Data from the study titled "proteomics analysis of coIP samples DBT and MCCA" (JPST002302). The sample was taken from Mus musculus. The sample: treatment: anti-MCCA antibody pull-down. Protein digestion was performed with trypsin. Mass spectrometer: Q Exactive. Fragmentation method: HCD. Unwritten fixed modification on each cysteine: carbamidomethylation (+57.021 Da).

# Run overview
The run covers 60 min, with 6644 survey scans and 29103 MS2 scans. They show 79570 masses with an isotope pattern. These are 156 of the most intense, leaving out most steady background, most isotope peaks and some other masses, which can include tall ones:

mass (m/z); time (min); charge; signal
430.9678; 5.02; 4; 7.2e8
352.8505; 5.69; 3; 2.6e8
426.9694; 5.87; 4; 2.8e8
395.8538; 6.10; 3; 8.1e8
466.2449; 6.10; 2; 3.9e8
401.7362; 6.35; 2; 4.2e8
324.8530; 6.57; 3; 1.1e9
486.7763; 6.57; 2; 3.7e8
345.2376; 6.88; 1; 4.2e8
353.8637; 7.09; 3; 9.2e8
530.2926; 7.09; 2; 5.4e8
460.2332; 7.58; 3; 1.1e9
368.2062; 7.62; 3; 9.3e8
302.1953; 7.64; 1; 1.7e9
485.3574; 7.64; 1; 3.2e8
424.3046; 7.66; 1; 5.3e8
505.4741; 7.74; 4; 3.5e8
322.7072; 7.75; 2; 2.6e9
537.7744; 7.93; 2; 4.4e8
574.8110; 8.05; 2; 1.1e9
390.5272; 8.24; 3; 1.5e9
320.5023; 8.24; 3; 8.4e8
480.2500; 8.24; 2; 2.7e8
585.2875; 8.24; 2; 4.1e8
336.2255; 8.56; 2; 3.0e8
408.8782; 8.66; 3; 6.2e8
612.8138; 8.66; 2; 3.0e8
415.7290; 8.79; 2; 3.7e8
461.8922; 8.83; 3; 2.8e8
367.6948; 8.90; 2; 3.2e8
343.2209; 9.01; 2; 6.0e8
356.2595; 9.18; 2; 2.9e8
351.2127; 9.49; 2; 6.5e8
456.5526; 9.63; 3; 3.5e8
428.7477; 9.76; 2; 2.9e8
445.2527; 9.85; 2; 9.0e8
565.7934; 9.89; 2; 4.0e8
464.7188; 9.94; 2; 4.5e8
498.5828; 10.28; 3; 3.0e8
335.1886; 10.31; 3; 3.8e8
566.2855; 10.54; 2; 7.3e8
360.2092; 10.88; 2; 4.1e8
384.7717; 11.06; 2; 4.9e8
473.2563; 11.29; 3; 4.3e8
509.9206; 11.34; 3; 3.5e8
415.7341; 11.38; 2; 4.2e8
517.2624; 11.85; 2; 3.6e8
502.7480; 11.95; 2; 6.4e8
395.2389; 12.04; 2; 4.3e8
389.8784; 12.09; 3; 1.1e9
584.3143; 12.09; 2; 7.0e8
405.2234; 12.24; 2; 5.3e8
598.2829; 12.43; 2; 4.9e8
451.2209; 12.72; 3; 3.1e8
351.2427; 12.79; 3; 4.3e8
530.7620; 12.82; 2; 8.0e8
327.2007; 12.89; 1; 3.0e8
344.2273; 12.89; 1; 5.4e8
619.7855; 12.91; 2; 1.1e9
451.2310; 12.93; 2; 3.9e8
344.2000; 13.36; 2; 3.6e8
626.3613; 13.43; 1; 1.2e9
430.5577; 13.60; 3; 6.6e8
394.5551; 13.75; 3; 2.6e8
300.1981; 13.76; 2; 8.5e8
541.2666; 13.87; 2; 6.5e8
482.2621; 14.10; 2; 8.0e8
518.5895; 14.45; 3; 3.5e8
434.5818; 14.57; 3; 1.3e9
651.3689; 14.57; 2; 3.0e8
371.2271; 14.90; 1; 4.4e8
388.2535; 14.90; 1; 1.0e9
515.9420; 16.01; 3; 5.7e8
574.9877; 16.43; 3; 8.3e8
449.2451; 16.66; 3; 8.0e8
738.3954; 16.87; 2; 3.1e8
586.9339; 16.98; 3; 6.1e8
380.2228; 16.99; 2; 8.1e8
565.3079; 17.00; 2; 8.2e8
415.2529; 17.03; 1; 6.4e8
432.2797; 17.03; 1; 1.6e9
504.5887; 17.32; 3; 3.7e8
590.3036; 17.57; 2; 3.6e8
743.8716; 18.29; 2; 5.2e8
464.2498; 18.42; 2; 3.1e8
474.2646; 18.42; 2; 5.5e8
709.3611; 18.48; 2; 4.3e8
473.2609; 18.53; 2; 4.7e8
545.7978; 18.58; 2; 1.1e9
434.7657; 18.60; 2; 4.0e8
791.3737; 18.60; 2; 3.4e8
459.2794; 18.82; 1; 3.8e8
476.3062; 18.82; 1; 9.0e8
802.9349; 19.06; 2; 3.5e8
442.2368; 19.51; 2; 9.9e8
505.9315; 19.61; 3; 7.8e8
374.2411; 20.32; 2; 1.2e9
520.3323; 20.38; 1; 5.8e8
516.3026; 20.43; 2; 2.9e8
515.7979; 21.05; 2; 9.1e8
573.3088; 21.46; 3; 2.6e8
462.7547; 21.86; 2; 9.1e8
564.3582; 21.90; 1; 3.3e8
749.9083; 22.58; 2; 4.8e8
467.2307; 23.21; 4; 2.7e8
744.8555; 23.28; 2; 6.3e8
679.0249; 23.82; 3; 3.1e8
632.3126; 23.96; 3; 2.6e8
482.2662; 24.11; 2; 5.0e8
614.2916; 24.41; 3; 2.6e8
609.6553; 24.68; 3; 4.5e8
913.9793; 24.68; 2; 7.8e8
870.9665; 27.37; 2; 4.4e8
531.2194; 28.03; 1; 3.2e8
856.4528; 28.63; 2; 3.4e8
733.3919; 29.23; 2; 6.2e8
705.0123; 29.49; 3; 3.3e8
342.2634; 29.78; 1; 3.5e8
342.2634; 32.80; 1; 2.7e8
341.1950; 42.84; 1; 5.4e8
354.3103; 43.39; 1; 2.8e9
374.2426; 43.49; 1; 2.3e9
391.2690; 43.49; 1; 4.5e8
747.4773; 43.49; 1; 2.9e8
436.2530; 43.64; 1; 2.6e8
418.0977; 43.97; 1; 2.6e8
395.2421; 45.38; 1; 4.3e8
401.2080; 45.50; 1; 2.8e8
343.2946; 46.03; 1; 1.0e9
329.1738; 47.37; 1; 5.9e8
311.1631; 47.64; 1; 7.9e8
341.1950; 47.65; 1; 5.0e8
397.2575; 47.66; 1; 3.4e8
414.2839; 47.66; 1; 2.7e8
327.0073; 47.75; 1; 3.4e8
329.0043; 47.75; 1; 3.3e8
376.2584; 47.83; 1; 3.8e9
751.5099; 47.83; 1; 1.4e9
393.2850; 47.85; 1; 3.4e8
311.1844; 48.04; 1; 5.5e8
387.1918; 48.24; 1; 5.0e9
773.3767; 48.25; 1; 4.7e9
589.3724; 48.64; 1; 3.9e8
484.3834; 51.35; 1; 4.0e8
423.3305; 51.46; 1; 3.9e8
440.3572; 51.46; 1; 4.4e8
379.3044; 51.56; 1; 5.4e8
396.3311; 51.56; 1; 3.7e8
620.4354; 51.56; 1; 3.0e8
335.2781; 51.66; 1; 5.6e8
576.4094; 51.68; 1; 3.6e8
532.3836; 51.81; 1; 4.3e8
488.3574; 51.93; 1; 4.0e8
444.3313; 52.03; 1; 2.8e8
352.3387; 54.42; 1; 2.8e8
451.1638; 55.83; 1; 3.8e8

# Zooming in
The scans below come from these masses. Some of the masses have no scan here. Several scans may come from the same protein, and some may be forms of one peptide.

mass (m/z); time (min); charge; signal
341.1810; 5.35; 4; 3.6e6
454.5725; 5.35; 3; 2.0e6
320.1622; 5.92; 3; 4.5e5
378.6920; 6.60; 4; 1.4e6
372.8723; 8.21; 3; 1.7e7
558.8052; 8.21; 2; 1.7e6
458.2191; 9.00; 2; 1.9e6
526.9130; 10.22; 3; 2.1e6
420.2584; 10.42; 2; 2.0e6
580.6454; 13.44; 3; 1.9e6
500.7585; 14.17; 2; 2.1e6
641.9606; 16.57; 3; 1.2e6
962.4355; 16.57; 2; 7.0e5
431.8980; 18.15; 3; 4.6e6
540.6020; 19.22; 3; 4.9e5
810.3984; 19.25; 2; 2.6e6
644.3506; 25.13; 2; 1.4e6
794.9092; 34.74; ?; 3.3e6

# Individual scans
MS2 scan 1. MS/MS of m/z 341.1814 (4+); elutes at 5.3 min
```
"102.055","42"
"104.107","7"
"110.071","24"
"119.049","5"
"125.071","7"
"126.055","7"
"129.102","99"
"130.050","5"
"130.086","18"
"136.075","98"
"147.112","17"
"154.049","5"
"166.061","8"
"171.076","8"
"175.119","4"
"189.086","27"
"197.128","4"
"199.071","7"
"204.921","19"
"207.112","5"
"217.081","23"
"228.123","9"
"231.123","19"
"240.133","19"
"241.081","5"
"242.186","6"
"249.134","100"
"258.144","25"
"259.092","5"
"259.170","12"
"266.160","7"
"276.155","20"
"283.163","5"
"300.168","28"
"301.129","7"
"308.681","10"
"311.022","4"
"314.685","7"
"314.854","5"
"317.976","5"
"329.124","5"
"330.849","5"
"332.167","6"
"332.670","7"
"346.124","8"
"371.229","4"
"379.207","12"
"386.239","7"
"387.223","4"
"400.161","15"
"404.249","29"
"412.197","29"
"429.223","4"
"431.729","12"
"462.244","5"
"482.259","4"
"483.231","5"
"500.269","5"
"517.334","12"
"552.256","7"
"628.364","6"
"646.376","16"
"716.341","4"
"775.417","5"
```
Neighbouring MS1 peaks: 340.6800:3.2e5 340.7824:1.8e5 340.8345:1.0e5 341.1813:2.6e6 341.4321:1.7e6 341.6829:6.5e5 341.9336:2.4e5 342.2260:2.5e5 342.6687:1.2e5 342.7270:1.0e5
Interpretation: KHYASEEIKEK
Confidence: confident, 99%
Interpreted peaks:
```
"102.055","42" <imm(E)>
"104.107","7" <n/a>
"110.071","24" <imm(H)>
"119.049","5" <n/a>
"125.071","7" <b(2)-NH3++>
"126.055","7" <n/a>
"129.102","99" <y(1)-H2O>
"130.050","5" <n/a>
"130.086","18" <y(1)-NH3>
"136.075","98" <imm(Y)>
"147.112","17" <y(1)>
"154.049","5" <n/a>
"166.061","8" <n/a>
"171.076","8" <n/a>
"175.119","4" <n/a>
"189.086","27" <internal SE-CO>
"197.128","4" <n/a>
"199.071","7" <internal SE-H2O>
"204.921","19" <n/a>
"207.112","5" <n/a>
"217.081","23" <internal SE>
"228.123","9" <n/a>
"231.123","19" <n/a>
"240.133","19" <n/a>
"241.081","5" <internal EE-H2O>
"242.186","6" <internal IK>
"249.134","100" <b(2)-NH3>
"258.144","25" <y(2)-H2O>
"259.092","5" <internal EE>
"259.170","12" <y(4)++>
"266.160","7" <b(2)>
"276.155","20" <y(2)>
"283.163","5" <n/a>
"300.168","28" <n/a>
"301.129","7" <internal HY>
"308.681","10" <n/a>
"311.022","4" <n/a>
"314.685","7" <y(5)-H2O++>
"314.854","5" <n/a>
"317.976","5" <n/a>
"329.124","5" <n/a>
"330.849","5" <n/a>
"332.167","6" <n/a>
"332.670","7" <n/a>
"346.124","8" <internal SEE>
"371.229","4" <internal EIK>
"379.207","12" <y(6)-H2O++>
"386.239","7" <y(3)-H2O>
"387.223","4" <y(3)-NH3>
"400.161","15" <n/a>
"404.249","29" <y(3)>
"412.197","29" <b(3)-NH3>
"429.223","4" <b(3)>
"431.729","12" <y(7)++>
"462.244","5" <n/a>
"482.259","4" <n/a>
"483.231","5" <b(4)-NH3>
"500.269","5" <internal EEIK>
"517.334","12" <y(4)>
"552.256","7" <n/a>
"628.364","6" <y(5)-H2O>
"646.376","16" <y(5)>
"716.341","4" <b(6)>
"775.417","5" <y(6)>
```

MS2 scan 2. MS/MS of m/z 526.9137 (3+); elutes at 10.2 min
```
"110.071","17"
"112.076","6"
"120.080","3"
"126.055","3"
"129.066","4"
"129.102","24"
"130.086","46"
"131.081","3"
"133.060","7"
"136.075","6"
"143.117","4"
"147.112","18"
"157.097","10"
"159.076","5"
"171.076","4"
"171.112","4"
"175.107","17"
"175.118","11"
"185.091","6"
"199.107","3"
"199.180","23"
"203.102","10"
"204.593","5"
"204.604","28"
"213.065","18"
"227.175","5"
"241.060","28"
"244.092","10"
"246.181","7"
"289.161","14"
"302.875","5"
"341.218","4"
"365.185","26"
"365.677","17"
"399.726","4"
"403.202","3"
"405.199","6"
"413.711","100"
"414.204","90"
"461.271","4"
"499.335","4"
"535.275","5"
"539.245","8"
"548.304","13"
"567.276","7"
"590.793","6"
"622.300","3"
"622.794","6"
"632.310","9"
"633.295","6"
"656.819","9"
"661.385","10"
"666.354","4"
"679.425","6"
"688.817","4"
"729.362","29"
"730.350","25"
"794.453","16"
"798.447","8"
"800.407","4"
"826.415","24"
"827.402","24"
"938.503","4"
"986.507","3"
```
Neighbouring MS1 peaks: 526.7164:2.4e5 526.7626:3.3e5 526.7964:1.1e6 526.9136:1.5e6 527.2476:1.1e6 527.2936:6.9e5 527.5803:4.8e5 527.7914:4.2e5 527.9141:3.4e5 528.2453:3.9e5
Interpretation: TTDQM(+15.99)GMHISSQVK
Confidence: probable, 95%
Interpreted peaks:
```
"110.071","17" <imm(H)>
"112.076","6" <n/a>
"120.080","3" <n/a>
"126.055","3" <n/a>
"129.066","4" <n/a>
"129.102","24" <y(1)-H2O>
"130.086","46" <y(1)-NH3>
"131.081","3" <n/a>
"133.060","7" <n/a>
"136.075","6" <n/a>
"143.117","4" <n/a>
"147.112","18" <y(1)>
"157.097","10" <n/a>
"159.076","5" <n/a>
"171.076","4" <n/a>
"171.112","4" <n/a>
"175.107","17" <a(2)>
"175.118","11" <n/a>
"185.091","6" <b(2)-H2O>
"199.107","3" <n/a>
"199.180","23" <n/a>
"203.102","10" <b(2)>
"204.593","5" <n/a>
"204.604","28" <n/a>
"213.065","18" <n/a>
"227.175","5" <n/a>
"241.060","28" <n/a>
"244.092","10" <n/a>
"246.181","7" <y(2)>
"289.161","14" <n/a>
"302.875","5" <n/a>
"341.218","4" <n/a>
"365.185","26" <n/a>
"365.677","17" <n/a>
"399.726","4" <y(7)++>
"403.202","3" <n/a>
"405.199","6" <n/a>
"413.711","100" <n/a>
"414.204","90" <n/a>
"461.271","4" <y(4)>
"499.335","4" <n/a>
"535.275","5" <y(10)-CH4SO++>
"539.245","8" <n/a>
"548.304","13" <y(5)>
"567.276","7" <y(10)++>
"590.793","6" <n/a>
"622.300","3" <y(11)-H2O++>
"622.794","6" <y(11)-NH3++>
"632.310","9" <n/a>
"633.295","6" <n/a>
"656.819","9" <y(12)-CH4SO++>
"661.385","10" <y(6)>
"666.354","4" <n/a>
"679.425","6" <n/a>
"688.817","4" <y(12)++>
"729.362","29" <n/a>
"730.350","25" <n/a>
"794.453","16" <n/a>
"798.447","8" <y(7)>
"800.407","4" <n/a>
"826.415","24" <n/a>
"827.402","24" <n/a>
"938.503","4" <n/a>
"986.507","3" <y(9)>
```

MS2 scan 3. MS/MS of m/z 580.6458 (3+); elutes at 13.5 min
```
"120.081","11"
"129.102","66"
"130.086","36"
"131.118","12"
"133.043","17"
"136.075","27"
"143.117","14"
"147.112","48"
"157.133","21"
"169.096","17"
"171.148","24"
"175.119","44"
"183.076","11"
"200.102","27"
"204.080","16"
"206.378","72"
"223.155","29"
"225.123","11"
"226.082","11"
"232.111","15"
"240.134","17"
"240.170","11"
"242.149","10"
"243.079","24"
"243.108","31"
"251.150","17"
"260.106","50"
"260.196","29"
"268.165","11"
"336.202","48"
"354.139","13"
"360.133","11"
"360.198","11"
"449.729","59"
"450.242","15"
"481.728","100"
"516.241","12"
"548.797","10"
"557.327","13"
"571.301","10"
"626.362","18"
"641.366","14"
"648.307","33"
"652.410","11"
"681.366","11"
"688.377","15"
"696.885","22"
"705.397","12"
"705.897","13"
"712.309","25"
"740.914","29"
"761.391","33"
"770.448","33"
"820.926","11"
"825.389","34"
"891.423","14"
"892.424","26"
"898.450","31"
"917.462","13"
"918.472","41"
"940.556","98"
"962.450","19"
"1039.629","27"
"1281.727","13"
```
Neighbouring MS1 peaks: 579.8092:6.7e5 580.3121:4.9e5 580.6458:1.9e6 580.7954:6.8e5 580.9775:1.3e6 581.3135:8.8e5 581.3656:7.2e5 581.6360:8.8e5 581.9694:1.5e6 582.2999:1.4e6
Interpretation: VCAQNQVGIGRPAELK
Confidence: confident, 99%
Interpreted peaks:
```
"120.081","11" <n/a>
"129.102","66" <y(1)-H2O>
"130.086","36" <y(1)-NH3>
"131.118","12" <n/a>
"133.043","17" <imm(C(cam))>
"136.075","27" <n/a>
"143.117","14" <n/a>
"147.112","48" <y(1)>
"157.133","21" <n/a>
"169.096","17" <n/a>
"171.148","24" <n/a>
"175.119","44" <n/a>
"183.076","11" <n/a>
"200.102","27" <n/a>
"204.080","16" <n/a>
"206.378","72" <n/a>
"223.155","29" <n/a>
"225.123","11" <n/a>
"226.082","11" <n/a>
"232.111","15" <a(2)>
"240.134","17" <n/a>
"240.170","11" <n/a>
"242.149","10" <n/a>
"243.079","24" <n/a>
"243.108","31" <n/a>
"251.150","17" <n/a>
"260.106","50" <b(2)>
"260.196","29" <y(2)>
"268.165","11" <n/a>
"336.202","48" <n/a>
"354.139","13" <n/a>
"360.133","11" <internal CAQ>
"360.198","11" <n/a>
"449.729","59" <n/a>
"450.242","15" <n/a>
"481.728","100" <n/a>
"516.241","12" <n/a>
"548.797","10" <n/a>
"557.327","13" <y(5)>
"571.301","10" <n/a>
"626.362","18" <n/a>
"641.366","14" <y(12)++>
"648.307","33" <n/a>
"652.410","11" <n/a>
"681.366","11" <n/a>
"688.377","15" <n/a>
"696.885","22" <y(13)-NH3++>
"705.397","12" <y(13)++>
"705.897","13" <y(13)++ isotope>
"712.309","25" <n/a>
"740.914","29" <y(14)++>
"761.391","33" <n/a>
"770.448","33" <y(7)>
"820.926","11" <y(15)++>
"825.389","34" <n/a>
"891.423","14" <n/a>
"892.424","26" <n/a>
"898.450","31" <n/a>
"917.462","13" <n/a>
"918.472","41" <n/a>
"940.556","98" <y(9)>
"962.450","19" <n/a>
"1039.629","27" <y(10)>
"1281.727","13" <y(12)>
```

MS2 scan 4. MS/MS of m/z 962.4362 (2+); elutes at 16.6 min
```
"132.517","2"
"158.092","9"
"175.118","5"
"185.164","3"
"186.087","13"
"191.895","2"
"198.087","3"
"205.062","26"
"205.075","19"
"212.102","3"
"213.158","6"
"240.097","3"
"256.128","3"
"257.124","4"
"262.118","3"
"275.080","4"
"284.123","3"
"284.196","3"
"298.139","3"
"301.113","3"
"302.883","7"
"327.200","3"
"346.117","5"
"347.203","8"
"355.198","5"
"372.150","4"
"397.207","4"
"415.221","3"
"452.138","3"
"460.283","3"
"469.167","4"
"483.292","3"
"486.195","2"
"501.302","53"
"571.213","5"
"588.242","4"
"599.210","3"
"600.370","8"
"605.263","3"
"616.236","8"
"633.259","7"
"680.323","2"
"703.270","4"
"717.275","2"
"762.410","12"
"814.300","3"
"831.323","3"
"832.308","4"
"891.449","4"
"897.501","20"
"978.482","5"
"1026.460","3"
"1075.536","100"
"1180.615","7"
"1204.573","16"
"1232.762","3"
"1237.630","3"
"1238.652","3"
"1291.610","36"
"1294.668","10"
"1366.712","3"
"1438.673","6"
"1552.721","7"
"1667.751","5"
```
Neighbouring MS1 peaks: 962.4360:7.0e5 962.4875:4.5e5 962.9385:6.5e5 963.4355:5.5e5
Interpretation: NAADNFSEPSESSGAITAR
Confidence: confident, 99%
Interpreted peaks:
```
"132.517","2" <n/a>
"158.092","9" <a(2)>
"175.118","5" <y(1)>
"185.164","3" <n/a>
"186.087","13" <b(2)>
"191.895","2" <n/a>
"198.087","3" <n/a>
"205.062","26" <n/a>
"205.075","19" <n/a>
"212.102","3" <n/a>
"213.158","6" <n/a>
"240.097","3" <b(3)-NH3>
"256.128","3" <n/a>
"257.124","4" <b(3)>
"262.118","3" <internal NF>
"275.080","4" <n/a>
"284.123","3" <n/a>
"284.196","3" <n/a>
"298.139","3" <n/a>
"301.113","3" <internal ADN>
"302.883","7" <n/a>
"327.200","3" <n/a>
"346.117","5" <n/a>
"347.203","8" <y(3)>
"355.198","5" <n/a>
"372.150","4" <b(4)>
"397.207","4" <n/a>
"415.221","3" <n/a>
"452.138","3" <n/a>
"460.283","3" <y(4)>
"469.167","4" <b(5)-NH3>
"483.292","3" <n/a>
"486.195","2" <b(5)>
"501.302","53" <n/a>
"571.213","5" <n/a>
"588.242","4" <n/a>
"599.210","3" <n/a>
"600.370","8" <n/a>
"605.263","3" <a(6)>
"616.236","8" <b(6)-NH3>
"633.259","7" <b(6)>
"680.323","2" <n/a>
"703.270","4" <b(7)-NH3>
"717.275","2" <n/a>
"762.410","12" <y(8)>
"814.300","3" <n/a>
"831.323","3" <b(8)-H2O>
"832.308","4" <b(8)-NH3>
"891.449","4" <y(9)>
"897.501","20" <n/a>
"978.482","5" <y(10)>
"1026.460","3" <n/a>
"1075.536","100" <y(11)>
"1180.615","7" <n/a>
"1204.573","16" <y(12)>
"1232.762","3" <n/a>
"1237.630","3" <n/a>
"1238.652","3" <n/a>
"1291.610","36" <y(13)>
"1294.668","10" <n/a>
"1366.712","3" <n/a>
"1438.673","6" <y(14)>
"1552.721","7" <y(15)>
"1667.751","5" <y(16)>
```

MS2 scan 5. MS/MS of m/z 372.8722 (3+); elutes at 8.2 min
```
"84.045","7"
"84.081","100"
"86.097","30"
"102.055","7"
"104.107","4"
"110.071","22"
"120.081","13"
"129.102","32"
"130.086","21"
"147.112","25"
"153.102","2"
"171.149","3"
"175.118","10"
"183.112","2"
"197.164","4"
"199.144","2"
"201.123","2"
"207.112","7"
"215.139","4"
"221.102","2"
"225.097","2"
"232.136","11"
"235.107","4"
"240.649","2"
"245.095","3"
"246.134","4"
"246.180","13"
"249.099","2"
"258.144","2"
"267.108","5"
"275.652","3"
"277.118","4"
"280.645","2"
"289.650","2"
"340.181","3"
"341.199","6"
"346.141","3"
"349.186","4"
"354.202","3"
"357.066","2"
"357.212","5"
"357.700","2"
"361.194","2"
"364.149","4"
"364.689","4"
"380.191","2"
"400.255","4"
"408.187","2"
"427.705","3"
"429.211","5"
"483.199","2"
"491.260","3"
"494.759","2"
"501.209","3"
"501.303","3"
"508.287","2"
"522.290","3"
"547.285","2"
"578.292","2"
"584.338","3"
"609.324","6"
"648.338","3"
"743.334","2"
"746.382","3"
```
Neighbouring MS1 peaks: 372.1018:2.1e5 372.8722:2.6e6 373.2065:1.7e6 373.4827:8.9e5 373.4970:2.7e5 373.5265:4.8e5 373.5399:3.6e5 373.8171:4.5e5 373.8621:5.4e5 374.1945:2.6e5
Interpretation: KIEHSFEVK
Confidence: confident, 99%
Interpreted peaks:
```
"84.045","7" <imm(E-H2O)>
"84.081","100" <imm(K-NH3)>
"86.097","30" <imm(L/I)>
"102.055","7" <imm(E)>
"104.107","4" <n/a>
"110.071","22" <imm(H)>
"120.081","13" <imm(F)>
"129.102","32" <y(1)-H2O>
"130.086","21" <y(1)-NH3>
"147.112","25" <y(1)>
"153.102","2" <n/a>
"171.149","3" <n/a>
"175.118","10" <n/a>
"183.112","2" <n/a>
"197.164","4" <n/a>
"199.144","2" <n/a>
"201.123","2" <n/a>
"207.112","7" <n/a>
"215.139","4" <n/a>
"221.102","2" <n/a>
"225.097","2" <n/a>
"232.136","11" <n/a>
"235.107","4" <n/a>
"240.649","2" <n/a>
"245.095","3" <n/a>
"246.134","4" <b(4)-NH3++>
"246.180","13" <y(2)>
"249.099","2" <n/a>
"258.144","2" <n/a>
"267.108","5" <n/a>
"275.652","3" <n/a>
"277.118","4" <n/a>
"280.645","2" <n/a>
"289.650","2" <b(5)-NH3++>
"340.181","3" <n/a>
"341.199","6" <n/a>
"346.141","3" <internal SFE-H2O>
"349.186","4" <n/a>
"354.202","3" <b(3)-NH3>
"357.066","2" <n/a>
"357.212","5" <y(3)-H2O>
"357.700","2" <n/a>
"361.194","2" <n/a>
"364.149","4" <internal SFE>
"364.689","4" <y(6)-H2O++>
"380.191","2" <internal IEH>
"400.255","4" <n/a>
"408.187","2" <n/a>
"427.705","3" <b(7)-NH3++>
"429.211","5" <y(7)-H2O++>
"483.199","2" <n/a>
"491.260","3" <b(4)-NH3>
"494.759","2" <y(8)++>
"501.209","3" <internal EHSF>
"501.303","3" <n/a>
"508.287","2" <b(4)>
"522.290","3" <y(4)>
"547.285","2" <n/a>
"578.292","2" <b(5)-NH3>
"584.338","3" <n/a>
"609.324","6" <y(5)>
"648.338","3" <n/a>
"743.334","2" <n/a>
"746.382","3" <y(6)>
```

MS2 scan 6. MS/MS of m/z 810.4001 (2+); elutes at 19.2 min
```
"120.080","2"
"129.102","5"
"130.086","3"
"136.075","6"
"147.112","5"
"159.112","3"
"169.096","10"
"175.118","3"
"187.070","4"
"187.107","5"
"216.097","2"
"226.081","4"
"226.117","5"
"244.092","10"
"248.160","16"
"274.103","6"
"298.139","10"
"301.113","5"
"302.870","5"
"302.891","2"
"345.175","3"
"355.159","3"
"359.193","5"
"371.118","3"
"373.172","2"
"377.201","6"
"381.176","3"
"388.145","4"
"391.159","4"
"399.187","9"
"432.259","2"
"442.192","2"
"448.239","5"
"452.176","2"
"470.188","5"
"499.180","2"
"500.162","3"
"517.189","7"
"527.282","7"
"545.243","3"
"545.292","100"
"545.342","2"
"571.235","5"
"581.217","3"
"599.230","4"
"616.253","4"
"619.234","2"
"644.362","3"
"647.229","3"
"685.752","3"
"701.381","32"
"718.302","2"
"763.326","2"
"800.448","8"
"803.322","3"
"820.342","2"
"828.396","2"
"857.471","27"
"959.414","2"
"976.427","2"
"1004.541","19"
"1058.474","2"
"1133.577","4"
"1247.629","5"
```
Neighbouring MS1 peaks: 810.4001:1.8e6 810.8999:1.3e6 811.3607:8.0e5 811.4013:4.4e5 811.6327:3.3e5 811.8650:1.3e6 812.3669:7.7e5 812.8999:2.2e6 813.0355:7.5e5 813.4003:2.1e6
Interpretation: VSGENEFGVGVPAETK
Confidence: confident, 99%
Interpreted peaks:
```
"120.080","2" <imm(F)>
"129.102","5" <y(1)-H2O>
"130.086","3" <y(1)-NH3>
"136.075","6" <n/a>
"147.112","5" <y(1)>
"159.112","3" <a(2)>
"169.096","10" <b(2)-H2O>
"175.118","3" <n/a>
"187.070","4" <internal GE>
"187.107","5" <b(2)>
"216.097","2" <internal EN-CO>
"226.081","4" <internal EN-H2O>
"226.117","5" <b(3)-H2O>
"244.092","10" <internal EN>
"248.160","16" <y(2)>
"274.103","6" <internal SGE>
"298.139","10" <internal PAE>
"301.113","5" <internal GEN>
"302.870","5" <n/a>
"302.891","2" <n/a>
"345.175","3" <a(4)>
"355.159","3" <b(4)-H2O>
"359.193","5" <y(3)-H2O>
"371.118","3" <n/a>
"373.172","2" <b(4)>
"377.201","6" <y(3)>
"381.176","3" <n/a>
"388.145","4" <internal SGEN>
"391.159","4" <internal NEF>
"399.187","9" <internal PAET>
"432.259","2" <n/a>
"442.192","2" <n/a>
"448.239","5" <y(4)>
"452.176","2" <n/a>
"470.188","5" <b(5)-NH3>
"499.180","2" <n/a>
"500.162","3" <n/a>
"517.189","7" <n/a>
"527.282","7" <y(5)-H2O>
"545.243","3" <n/a>
"545.292","100" <y(5)>
"545.342","2" <n/a>
"571.235","5" <n/a>
"581.217","3" <n/a>
"599.230","4" <b(6)-NH3>
"616.253","4" <b(6)>
"619.234","2" <n/a>
"644.362","3" <y(6)>
"647.229","3" <n/a>
"685.752","3" <n/a>
"701.381","32" <y(7)>
"718.302","2" <n/a>
"763.326","2" <b(7)>
"800.448","8" <y(8)>
"803.322","3" <b(8)-NH3>
"820.342","2" <b(8)>
"828.396","2" <n/a>
"857.471","27" <y(9)>
"959.414","2" <b(10)-NH3>
"976.427","2" <b(10)>
"1004.541","19" <y(10)>
"1058.474","2" <b(11)-NH3>
"1133.577","4" <y(11)>
"1247.629","5" <y(12)>
```

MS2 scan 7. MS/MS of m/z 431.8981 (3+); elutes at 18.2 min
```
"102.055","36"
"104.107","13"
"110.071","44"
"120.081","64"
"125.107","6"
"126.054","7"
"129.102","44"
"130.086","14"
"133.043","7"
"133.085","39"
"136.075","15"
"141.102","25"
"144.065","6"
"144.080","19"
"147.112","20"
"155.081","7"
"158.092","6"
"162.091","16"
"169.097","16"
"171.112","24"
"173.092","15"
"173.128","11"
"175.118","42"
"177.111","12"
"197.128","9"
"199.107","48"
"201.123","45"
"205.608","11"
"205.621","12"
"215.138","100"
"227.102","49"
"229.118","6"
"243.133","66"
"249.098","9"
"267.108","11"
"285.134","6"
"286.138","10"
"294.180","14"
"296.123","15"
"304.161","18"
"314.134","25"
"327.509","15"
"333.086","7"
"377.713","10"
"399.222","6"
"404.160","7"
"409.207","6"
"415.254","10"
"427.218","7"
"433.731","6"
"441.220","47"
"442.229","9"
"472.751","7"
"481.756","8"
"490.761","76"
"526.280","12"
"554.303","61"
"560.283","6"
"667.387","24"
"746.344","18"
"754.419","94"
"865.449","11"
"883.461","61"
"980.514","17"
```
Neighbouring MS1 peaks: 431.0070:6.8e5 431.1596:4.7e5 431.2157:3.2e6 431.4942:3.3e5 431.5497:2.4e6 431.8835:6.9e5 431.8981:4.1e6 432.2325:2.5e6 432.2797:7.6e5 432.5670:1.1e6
Interpretation: LEAPESILHER
Confidence: confident, 99%
Interpreted peaks:
```
"102.055","36" <imm(E)>
"104.107","13" <n/a>
"110.071","44" <imm(H)>
"120.081","64" <n/a>
"125.107","6" <n/a>
"126.054","7" <n/a>
"129.102","44" <n/a>
"130.086","14" <n/a>
"133.043","7" <n/a>
"133.085","39" <n/a>
"136.075","15" <n/a>
"141.102","25" <internal AP-CO>
"144.065","6" <n/a>
"144.080","19" <n/a>
"147.112","20" <n/a>
"155.081","7" <n/a>
"158.092","6" <y(1)-NH3>
"162.091","16" <n/a>
"169.097","16" <internal AP>
"171.112","24" <n/a>
"173.092","15" <n/a>
"173.128","11" <internal SI-CO>
"175.118","42" <y(1)>
"177.111","12" <n/a>
"197.128","9" <n/a>
"199.107","48" <internal PE-CO>
"201.123","45" <internal SI>
"205.608","11" <n/a>
"205.621","12" <n/a>
"215.138","100" <a(2)>
"227.102","49" <internal PE>
"229.118","6" <n/a>
"243.133","66" <b(2)>
"249.098","9" <internal HE-H2O>
"267.108","11" <internal HE>
"285.134","6" <n/a>
"286.138","10" <n/a>
"294.180","14" <n/a>
"296.123","15" <internal PES-H2O>
"304.161","18" <y(2)>
"314.134","25" <internal PES>
"327.509","15" <y(8)+++>
"333.086","7" <n/a>
"377.713","10" <y(6)++>
"399.222","6" <n/a>
"404.160","7" <n/a>
"409.207","6" <n/a>
"415.254","10" <n/a>
"427.218","7" <internal PESI>
"433.731","6" <n/a>
"441.220","47" <y(3)>
"442.229","9" <n/a>
"472.751","7" <n/a>
"481.756","8" <y(8)-H2O++>
"490.761","76" <y(8)++>
"526.280","12" <y(9)++>
"554.303","61" <y(4)>
"560.283","6" <b(10)++>
"667.387","24" <y(5)>
"746.344","18" <n/a>
"754.419","94" <y(6)>
"865.449","11" <y(7)-H2O>
"883.461","61" <y(7)>
"980.514","17" <y(8)>
```

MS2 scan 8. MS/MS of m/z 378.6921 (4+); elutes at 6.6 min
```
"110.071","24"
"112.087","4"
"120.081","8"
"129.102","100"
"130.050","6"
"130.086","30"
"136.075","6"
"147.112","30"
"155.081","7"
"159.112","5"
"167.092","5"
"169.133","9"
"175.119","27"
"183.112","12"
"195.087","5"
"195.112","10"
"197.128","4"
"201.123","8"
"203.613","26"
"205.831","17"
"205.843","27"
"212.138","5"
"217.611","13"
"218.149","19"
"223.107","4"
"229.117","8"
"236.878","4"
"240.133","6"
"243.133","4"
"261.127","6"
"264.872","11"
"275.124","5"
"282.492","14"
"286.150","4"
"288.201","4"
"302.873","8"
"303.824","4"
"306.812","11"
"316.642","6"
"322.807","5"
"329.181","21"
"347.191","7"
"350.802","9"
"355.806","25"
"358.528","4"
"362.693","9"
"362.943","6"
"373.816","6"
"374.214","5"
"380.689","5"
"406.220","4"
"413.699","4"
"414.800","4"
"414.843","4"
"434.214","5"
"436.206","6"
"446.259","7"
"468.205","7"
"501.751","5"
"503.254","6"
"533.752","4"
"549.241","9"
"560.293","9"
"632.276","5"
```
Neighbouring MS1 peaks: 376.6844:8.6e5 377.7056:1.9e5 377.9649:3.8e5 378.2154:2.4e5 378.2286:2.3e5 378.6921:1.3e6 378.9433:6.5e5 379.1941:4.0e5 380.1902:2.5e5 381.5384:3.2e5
Interpretation: (-17.03)-QKGHDM(+15.99)KIEVEAK
Confidence: confident, 99%
Interpreted peaks:
```
"110.071","24" <imm(H)>
"112.087","4" <n/a>
"120.081","8" <n/a>
"129.102","100" <y(1)-H2O>
"130.050","6" <n/a>
"130.086","30" <y(1)-NH3>
"136.075","6" <n/a>
"147.112","30" <y(1)>
"155.081","7" <n/a>
"159.112","5" <n/a>
"167.092","5" <n/a>
"169.133","9" <n/a>
"175.119","27" <n/a>
"183.112","12" <n/a>
"195.087","5" <n/a>
"195.112","10" <n/a>
"197.128","4" <n/a>
"201.123","8" <y(2)-NH3>
"203.613","26" <n/a>
"205.831","17" <n/a>
"205.843","27" <n/a>
"212.138","5" <a(2)>
"217.611","13" <b(4)++>
"218.149","19" <y(2)>
"223.107","4" <b(2)-NH3>
"229.117","8" <n/a>
"236.878","4" <n/a>
"240.133","6" <b(2)>
"243.133","4" <n/a>
"261.127","6" <n/a>
"264.872","11" <n/a>
"275.124","5" <b(5)++>
"282.492","14" <n/a>
"286.150","4" <n/a>
"288.201","4" <n/a>
"302.873","8" <n/a>
"303.824","4" <n/a>
"306.812","11" <n/a>
"316.642","6" <n/a>
"322.807","5" <n/a>
"329.181","21" <y(3)-H2O>
"347.191","7" <y(3)>
"350.802","9" <n/a>
"355.806","25" <n/a>
"358.528","4" <n/a>
"362.693","9" <parent-CH4SO++++>
"362.943","6" <parent-CH4SO++++ isotope>
"373.816","6" <n/a>
"374.214","5" <n/a>
"380.689","5" <n/a>
"406.220","4" <a(4)>
"413.699","4" <n/a>
"414.800","4" <n/a>
"414.843","4" <n/a>
"434.214","5" <b(4)>
"436.206","6" <n/a>
"446.259","7" <y(4)>
"468.205","7" <n/a>
"501.751","5" <n/a>
"503.254","6" <n/a>
"533.752","4" <b(9)++>
"549.241","9" <b(5)>
"560.293","9" <n/a>
"632.276","5" <b(6)-CH4SO>
```

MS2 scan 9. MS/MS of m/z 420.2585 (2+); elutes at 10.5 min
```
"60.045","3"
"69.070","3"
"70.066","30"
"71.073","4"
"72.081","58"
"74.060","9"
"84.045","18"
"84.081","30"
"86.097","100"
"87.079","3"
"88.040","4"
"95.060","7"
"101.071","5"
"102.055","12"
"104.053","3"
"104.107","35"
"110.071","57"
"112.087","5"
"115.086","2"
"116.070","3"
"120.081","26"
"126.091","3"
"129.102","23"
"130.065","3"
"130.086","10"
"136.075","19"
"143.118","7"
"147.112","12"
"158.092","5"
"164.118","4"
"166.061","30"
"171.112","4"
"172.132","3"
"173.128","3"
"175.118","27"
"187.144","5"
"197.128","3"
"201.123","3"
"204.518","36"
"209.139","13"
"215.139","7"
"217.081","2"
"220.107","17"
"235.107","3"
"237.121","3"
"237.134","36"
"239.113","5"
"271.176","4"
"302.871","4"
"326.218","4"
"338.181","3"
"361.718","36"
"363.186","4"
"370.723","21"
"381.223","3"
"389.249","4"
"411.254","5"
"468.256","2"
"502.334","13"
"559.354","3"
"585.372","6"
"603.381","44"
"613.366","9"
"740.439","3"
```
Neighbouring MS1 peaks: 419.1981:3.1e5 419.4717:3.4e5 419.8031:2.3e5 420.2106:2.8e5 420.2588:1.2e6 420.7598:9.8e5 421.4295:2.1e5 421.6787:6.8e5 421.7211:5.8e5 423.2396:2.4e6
Interpretation: VHTLTLR
Confidence: confident, 98%
Interpreted peaks:
```
"60.045","3" <n/a>
"69.070","3" <n/a>
"70.066","30" <n/a>
"71.073","4" <n/a>
"72.081","58" <imm(V)>
"74.060","9" <imm(T)>
"84.045","18" <n/a>
"84.081","30" <n/a>
"86.097","100" <imm(L/I)>
"87.079","3" <n/a>
"88.040","4" <n/a>
"95.060","7" <n/a>
"101.071","5" <n/a>
"102.055","12" <n/a>
"104.053","3" <n/a>
"104.107","35" <n/a>
"110.071","57" <imm(H)>
"112.087","5" <imm(R-NH3)>
"115.086","2" <n/a>
"116.070","3" <n/a>
"120.081","26" <n/a>
"126.091","3" <n/a>
"129.102","23" <n/a>
"130.065","3" <n/a>
"130.086","10" <n/a>
"136.075","19" <n/a>
"143.118","7" <n/a>
"147.112","12" <n/a>
"158.092","5" <y(1)-NH3>
"164.118","4" <n/a>
"166.061","30" <n/a>
"171.112","4" <n/a>
"172.132","3" <n/a>
"173.128","3" <n/a>
"175.118","27" <y(1)>
"187.144","5" <internal TL-CO>
"197.128","3" <internal TL-H2O>
"201.123","3" <n/a>
"204.518","36" <n/a>
"209.139","13" <a(2)>
"215.139","7" <internal TL>
"217.081","2" <n/a>
"220.107","17" <n/a>
"235.107","3" <n/a>
"237.121","3" <n/a>
"237.134","36" <b(2)>
"239.113","5" <internal HT>
"271.176","4" <y(2)-NH3>
"302.871","4" <n/a>
"326.218","4" <n/a>
"338.181","3" <b(3)>
"361.718","36" <y(6)-H2O++>
"363.186","4" <n/a>
"370.723","21" <y(6)++>
"381.223","3" <n/a>
"389.249","4" <y(3)>
"411.254","5" <parent-H2O++>
"468.256","2" <n/a>
"502.334","13" <y(4)>
"559.354","3" <n/a>
"585.372","6" <y(5)-H2O>
"603.381","44" <y(5)>
"613.366","9" <n/a>
"740.439","3" <y(6)>
```

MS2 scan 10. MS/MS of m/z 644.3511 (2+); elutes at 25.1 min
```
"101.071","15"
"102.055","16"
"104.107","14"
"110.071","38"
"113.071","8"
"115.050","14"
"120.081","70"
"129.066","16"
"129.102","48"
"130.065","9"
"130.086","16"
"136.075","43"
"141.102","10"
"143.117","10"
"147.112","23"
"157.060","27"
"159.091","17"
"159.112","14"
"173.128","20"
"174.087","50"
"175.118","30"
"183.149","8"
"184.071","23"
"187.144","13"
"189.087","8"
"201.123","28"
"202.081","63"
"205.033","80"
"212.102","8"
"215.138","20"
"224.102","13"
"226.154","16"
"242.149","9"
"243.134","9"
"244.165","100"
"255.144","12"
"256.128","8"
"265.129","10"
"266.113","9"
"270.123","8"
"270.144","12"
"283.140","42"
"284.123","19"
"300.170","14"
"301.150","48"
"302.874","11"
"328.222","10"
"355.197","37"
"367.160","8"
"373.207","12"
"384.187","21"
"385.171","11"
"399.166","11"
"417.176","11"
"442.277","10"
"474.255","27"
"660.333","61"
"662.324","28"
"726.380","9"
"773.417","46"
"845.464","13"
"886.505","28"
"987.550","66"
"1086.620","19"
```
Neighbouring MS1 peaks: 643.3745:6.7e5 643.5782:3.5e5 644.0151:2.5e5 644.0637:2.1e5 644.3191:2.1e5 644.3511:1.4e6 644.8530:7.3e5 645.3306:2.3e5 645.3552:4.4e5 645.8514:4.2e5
Interpretation: NSVTLIWTEPK
Confidence: confident, 99%
Interpreted peaks:
```
"101.071","15" <n/a>
"102.055","16" <imm(E)>
"104.107","14" <n/a>
"110.071","38" <n/a>
"113.071","8" <n/a>
"115.050","14" <n/a>
"120.081","70" <n/a>
"129.066","16" <n/a>
"129.102","48" <y(1)-H2O>
"130.065","9" <n/a>
"130.086","16" <y(1)-NH3>
"136.075","43" <n/a>
"141.102","10" <n/a>
"143.117","10" <n/a>
"147.112","23" <y(1)>
"157.060","27" <n/a>
"159.091","17" <imm(W)>
"159.112","14" <n/a>
"173.128","20" <internal VT-CO>
"174.087","50" <a(2)>
"175.118","30" <n/a>
"183.149","8" <n/a>
"184.071","23" <b(2)-H2O>
"187.144","13" <internal TL-CO>
"189.087","8" <n/a>
"201.123","28" <internal VT>
"202.081","63" <b(2)>
"205.033","80" <n/a>
"212.102","8" <n/a>
"215.138","20" <internal TL>
"224.102","13" <n/a>
"226.154","16" <y(2)-H2O>
"242.149","9" <n/a>
"243.134","9" <n/a>
"244.165","100" <y(2)>
"255.144","12" <n/a>
"256.128","8" <n/a>
"265.129","10" <n/a>
"266.113","9" <n/a>
"270.123","8" <n/a>
"270.144","12" <n/a>
"283.140","42" <b(3)-H2O>
"284.123","19" <b(3)-NH3>
"300.170","14" <internal IW>
"301.150","48" <b(3)>
"302.874","11" <n/a>
"328.222","10" <internal TLI>
"355.197","37" <y(3)-H2O>
"367.160","8" <n/a>
"373.207","12" <y(3)>
"384.187","21" <b(4)-H2O>
"385.171","11" <b(4)-NH3>
"399.166","11" <internal WTE-H2O>
"417.176","11" <internal WTE>
"442.277","10" <n/a>
"474.255","27" <y(4)>
"660.333","61" <y(5)>
"662.324","28" <n/a>
"726.380","9" <n/a>
"773.417","46" <y(6)>
"845.464","13" <n/a>
"886.505","28" <y(7)>
"987.550","66" <y(8)>
"1086.620","19" <y(9)>
```

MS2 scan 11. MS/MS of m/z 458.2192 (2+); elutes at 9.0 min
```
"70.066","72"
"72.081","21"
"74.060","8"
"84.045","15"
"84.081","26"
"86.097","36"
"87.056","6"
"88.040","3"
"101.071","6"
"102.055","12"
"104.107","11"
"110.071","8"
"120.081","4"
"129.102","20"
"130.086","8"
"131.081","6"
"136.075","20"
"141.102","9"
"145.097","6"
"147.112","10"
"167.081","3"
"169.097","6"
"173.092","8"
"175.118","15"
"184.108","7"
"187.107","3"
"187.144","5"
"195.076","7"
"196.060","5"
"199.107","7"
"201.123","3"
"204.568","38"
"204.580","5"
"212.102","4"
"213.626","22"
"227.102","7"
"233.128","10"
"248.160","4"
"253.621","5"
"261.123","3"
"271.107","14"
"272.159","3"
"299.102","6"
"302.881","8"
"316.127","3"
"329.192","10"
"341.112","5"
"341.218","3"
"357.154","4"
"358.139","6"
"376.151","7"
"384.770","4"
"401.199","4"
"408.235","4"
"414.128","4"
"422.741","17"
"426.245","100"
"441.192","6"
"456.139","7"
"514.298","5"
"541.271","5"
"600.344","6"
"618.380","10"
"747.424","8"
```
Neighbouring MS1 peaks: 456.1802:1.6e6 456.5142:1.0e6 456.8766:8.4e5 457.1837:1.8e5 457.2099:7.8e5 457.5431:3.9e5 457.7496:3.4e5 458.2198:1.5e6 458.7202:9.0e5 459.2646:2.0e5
Interpretation: NPYDPPGR
Confidence: confident, 99%
Interpreted peaks:
```
"70.066","72" <imm(P)>
"72.081","21" <n/a>
"74.060","8" <n/a>
"84.045","15" <n/a>
"84.081","26" <n/a>
"86.097","36" <n/a>
"87.056","6" <a(1)>
"88.040","3" <imm(D)>
"101.071","6" <n/a>
"102.055","12" <n/a>
"104.107","11" <n/a>
"110.071","8" <n/a>
"120.081","4" <n/a>
"129.102","20" <n/a>
"130.086","8" <n/a>
"131.081","6" <n/a>
"136.075","20" <imm(Y)>
"141.102","9" <n/a>
"145.097","6" <n/a>
"147.112","10" <n/a>
"167.081","3" <n/a>
"169.097","6" <n/a>
"173.092","8" <n/a>
"175.118","15" <y(1)>
"184.108","7" <a(2)>
"187.107","3" <n/a>
"187.144","5" <n/a>
"195.076","7" <b(2)-NH3>
"196.060","5" <n/a>
"199.107","7" <n/a>
"201.123","3" <n/a>
"204.568","38" <n/a>
"204.580","5" <n/a>
"212.102","4" <b(2)>
"213.626","22" <y(4)++>
"227.102","7" <n/a>
"233.128","10" <n/a>
"248.160","4" <n/a>
"253.621","5" <n/a>
"261.123","3" <n/a>
"271.107","14" <n/a>
"272.159","3" <n/a>
"299.102","6" <n/a>
"302.881","8" <n/a>
"316.127","3" <n/a>
"329.192","10" <y(3)>
"341.112","5" <n/a>
"341.218","3" <n/a>
"357.154","4" <b(3)-H2O>
"358.139","6" <b(3)-NH3>
"376.151","7" <internal PYD>
"384.770","4" <n/a>
"401.199","4" <y(7)++>
"408.235","4" <y(4)-H2O>
"414.128","4" <n/a>
"422.741","17" <n/a>
"426.245","100" <y(4)>
"441.192","6" <n/a>
"456.139","7" <n/a>
"514.298","5" <n/a>
"541.271","5" <y(5)>
"600.344","6" <n/a>
"618.380","10" <n/a>
"747.424","8" <n/a>
```

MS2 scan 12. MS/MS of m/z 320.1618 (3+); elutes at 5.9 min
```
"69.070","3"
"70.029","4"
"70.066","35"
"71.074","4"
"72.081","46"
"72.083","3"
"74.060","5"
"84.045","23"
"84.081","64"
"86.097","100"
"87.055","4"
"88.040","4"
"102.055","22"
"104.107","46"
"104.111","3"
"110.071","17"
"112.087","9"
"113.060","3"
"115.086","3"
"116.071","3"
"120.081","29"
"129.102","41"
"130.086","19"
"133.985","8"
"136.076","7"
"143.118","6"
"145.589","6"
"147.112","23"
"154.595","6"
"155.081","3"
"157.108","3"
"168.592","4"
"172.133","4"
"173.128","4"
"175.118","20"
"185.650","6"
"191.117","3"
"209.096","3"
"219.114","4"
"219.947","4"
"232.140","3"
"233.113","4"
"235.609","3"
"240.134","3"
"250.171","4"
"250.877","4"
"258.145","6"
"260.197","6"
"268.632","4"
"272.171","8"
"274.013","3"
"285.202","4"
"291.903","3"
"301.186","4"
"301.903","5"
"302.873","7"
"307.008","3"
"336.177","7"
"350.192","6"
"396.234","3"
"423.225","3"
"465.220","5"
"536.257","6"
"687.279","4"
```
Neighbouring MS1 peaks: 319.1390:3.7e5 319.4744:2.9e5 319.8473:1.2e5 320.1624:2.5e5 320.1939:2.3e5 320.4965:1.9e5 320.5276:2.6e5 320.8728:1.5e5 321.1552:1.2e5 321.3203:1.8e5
Interpretation: (+42.01)-RHEAFEK
Confidence: possible, 60%
Interpreted peaks:
```
"69.070","3" <n/a>
"70.029","4" <n/a>
"70.066","35" <n/a>
"71.074","4" <n/a>
"72.081","46" <n/a>
"72.083","3" <n/a>
"74.060","5" <y(1)++>
"84.045","23" <imm(E-H2O)>
"84.081","64" <imm(K-NH3)>
"86.097","100" <n/a>
"87.055","4" <n/a>
"88.040","4" <n/a>
"102.055","22" <imm(E)>
"104.107","46" <n/a>
"104.111","3" <n/a>
"110.071","17" <imm(H)>
"112.087","9" <imm(R-NH3)>
"113.060","3" <n/a>
"115.086","3" <n/a>
"116.071","3" <n/a>
"120.081","29" <imm(F)>
"129.102","41" <y(1)-H2O>
"130.086","19" <y(1)-NH3>
"133.985","8" <n/a>
"136.076","7" <n/a>
"143.118","6" <n/a>
"145.589","6" <n/a>
"147.112","23" <y(1)>
"154.595","6" <n/a>
"155.081","3" <n/a>
"157.108","3" <n/a>
"168.592","4" <b(2)++>
"172.133","4" <n/a>
"173.128","4" <n/a>
"175.118","20" <n/a>
"185.650","6" <n/a>
"191.117","3" <n/a>
"209.096","3" <n/a>
"219.114","4" <n/a>
"219.947","4" <n/a>
"232.140","3" <n/a>
"233.113","4" <b(3)++>
"235.609","3" <n/a>
"240.134","3" <n/a>
"250.171","4" <n/a>
"250.877","4" <n/a>
"258.145","6" <y(2)-H2O>
"260.197","6" <n/a>
"268.632","4" <b(4)++>
"272.171","8" <n/a>
"274.013","3" <n/a>
"285.202","4" <n/a>
"291.903","3" <n/a>
"301.186","4" <n/a>
"301.903","5" <n/a>
"302.873","7" <n/a>
"307.008","3" <n/a>
"336.177","7" <b(2)>
"350.192","6" <n/a>
"396.234","3" <n/a>
"423.225","3" <y(3)>
"465.220","5" <b(3)>
"536.257","6" <b(4)>
"687.279","4" <n/a>
```

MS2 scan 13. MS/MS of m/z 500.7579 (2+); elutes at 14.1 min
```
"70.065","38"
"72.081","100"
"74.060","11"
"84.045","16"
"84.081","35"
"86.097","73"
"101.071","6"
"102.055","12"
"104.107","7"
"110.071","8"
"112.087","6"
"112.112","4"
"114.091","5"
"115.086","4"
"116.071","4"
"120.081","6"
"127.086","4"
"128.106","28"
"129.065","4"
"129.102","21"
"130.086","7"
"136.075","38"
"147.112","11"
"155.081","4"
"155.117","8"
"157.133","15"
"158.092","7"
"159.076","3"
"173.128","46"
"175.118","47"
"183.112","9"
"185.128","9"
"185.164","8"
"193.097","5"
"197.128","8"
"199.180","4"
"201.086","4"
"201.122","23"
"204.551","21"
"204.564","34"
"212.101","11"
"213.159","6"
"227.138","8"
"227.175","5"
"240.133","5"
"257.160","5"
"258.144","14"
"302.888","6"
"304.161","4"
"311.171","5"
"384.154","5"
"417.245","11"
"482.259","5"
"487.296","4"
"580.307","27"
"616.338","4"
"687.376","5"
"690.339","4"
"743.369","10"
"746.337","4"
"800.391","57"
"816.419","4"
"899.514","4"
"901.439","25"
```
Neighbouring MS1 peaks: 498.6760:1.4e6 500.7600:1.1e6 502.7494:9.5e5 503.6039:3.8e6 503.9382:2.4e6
Interpretation: VTGYYIER
Confidence: confident, 99%
Interpreted peaks:
```
"70.065","38" <n/a>
"72.081","100" <imm(V)>
"74.060","11" <imm(T)>
"84.045","16" <imm(E-H2O)>
"84.081","35" <n/a>
"86.097","73" <imm(L/I)>
"101.071","6" <n/a>
"102.055","12" <imm(E)>
"104.107","7" <n/a>
"110.071","8" <n/a>
"112.087","6" <imm(R-NH3)>
"112.112","4" <n/a>
"114.091","5" <n/a>
"115.086","4" <n/a>
"116.071","4" <n/a>
"120.081","6" <n/a>
"127.086","4" <n/a>
"128.106","28" <n/a>
"129.065","4" <n/a>
"129.102","21" <n/a>
"130.086","7" <n/a>
"136.075","38" <imm(Y)>
"147.112","11" <n/a>
"155.081","4" <n/a>
"155.117","8" <n/a>
"157.133","15" <n/a>
"158.092","7" <y(1)-NH3>
"159.076","3" <internal TG>
"173.128","46" <a(2)>
"175.118","47" <y(1)>
"183.112","9" <b(2)-H2O>
"185.128","9" <n/a>
"185.164","8" <n/a>
"193.097","5" <n/a>
"197.128","8" <n/a>
"199.180","4" <n/a>
"201.086","4" <n/a>
"201.122","23" <b(2)>
"204.551","21" <n/a>
"204.564","34" <n/a>
"212.101","11" <n/a>
"213.159","6" <n/a>
"227.138","8" <n/a>
"227.175","5" <n/a>
"240.133","5" <b(3)-H2O>
"257.160","5" <n/a>
"258.144","14" <b(3)>
"302.888","6" <n/a>
"304.161","4" <y(2)>
"311.171","5" <n/a>
"384.154","5" <internal GYY>
"417.245","11" <y(3)>
"482.259","5" <n/a>
"487.296","4" <n/a>
"580.307","27" <y(4)>
"616.338","4" <n/a>
"687.376","5" <n/a>
"690.339","4" <n/a>
"743.369","10" <y(5)>
"746.337","4" <n/a>
"800.391","57" <y(6)>
"816.419","4" <n/a>
"899.514","4" <n/a>
"901.439","25" <y(7)>
```

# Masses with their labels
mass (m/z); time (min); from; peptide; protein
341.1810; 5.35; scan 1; KHYASEEIKEK; Sptbn1
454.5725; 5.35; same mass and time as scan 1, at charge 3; KHYASEEIKEK; Sptbn1
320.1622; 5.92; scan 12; (+42.01)-RHEAFEK (uncertain); Sptbn1 (or a close relative), if the peptide is right
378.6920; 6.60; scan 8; (-17.03)-QKGHDM(+15.99)KIEVEAK; Pzp
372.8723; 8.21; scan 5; KIEHSFEVK; Pzp
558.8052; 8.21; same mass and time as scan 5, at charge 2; KIEHSFEVK; Pzp
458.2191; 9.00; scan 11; NPYDPPGR; Ttn
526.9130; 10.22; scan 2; TTDQM(+15.99)GMHISSQVK; Ttn
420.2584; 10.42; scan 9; VHTLTLR; Ttn
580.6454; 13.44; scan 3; VCAQNQVGIGRPAELK; Ttn
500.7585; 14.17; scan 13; VTGYYIER; Ttn
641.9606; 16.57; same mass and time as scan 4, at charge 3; NAADNFSEPSESSGAITAR; Ttn
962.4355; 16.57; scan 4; NAADNFSEPSESSGAITAR; Ttn
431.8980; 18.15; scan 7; LEAPESILHER; Ttn
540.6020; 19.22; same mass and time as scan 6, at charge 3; VSGENEFGVGVPAETK; Ttn
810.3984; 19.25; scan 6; VSGENEFGVGVPAETK; Ttn
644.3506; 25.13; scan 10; NSVTLIWTEPK; Ttn
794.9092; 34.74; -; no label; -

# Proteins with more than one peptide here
- Scans 2, 3, 4, 6, 7, 9, 10, 11 and 13: 9 peptides of Titin (Ttn, A2ASS6). These scans cover residues 780-793, 3439-3449, 14038-14044, 20366-20381, 21272-21279, 22077-22087, 26470-26488, 28140-28155 and 32150-32157 of its 35213 residues.
- Scans 5 and 8: 2 peptides of Pregnancy zone protein (Pzp, Q61838). These scans cover residues 212-220 and 312-324 of its 1495 residues.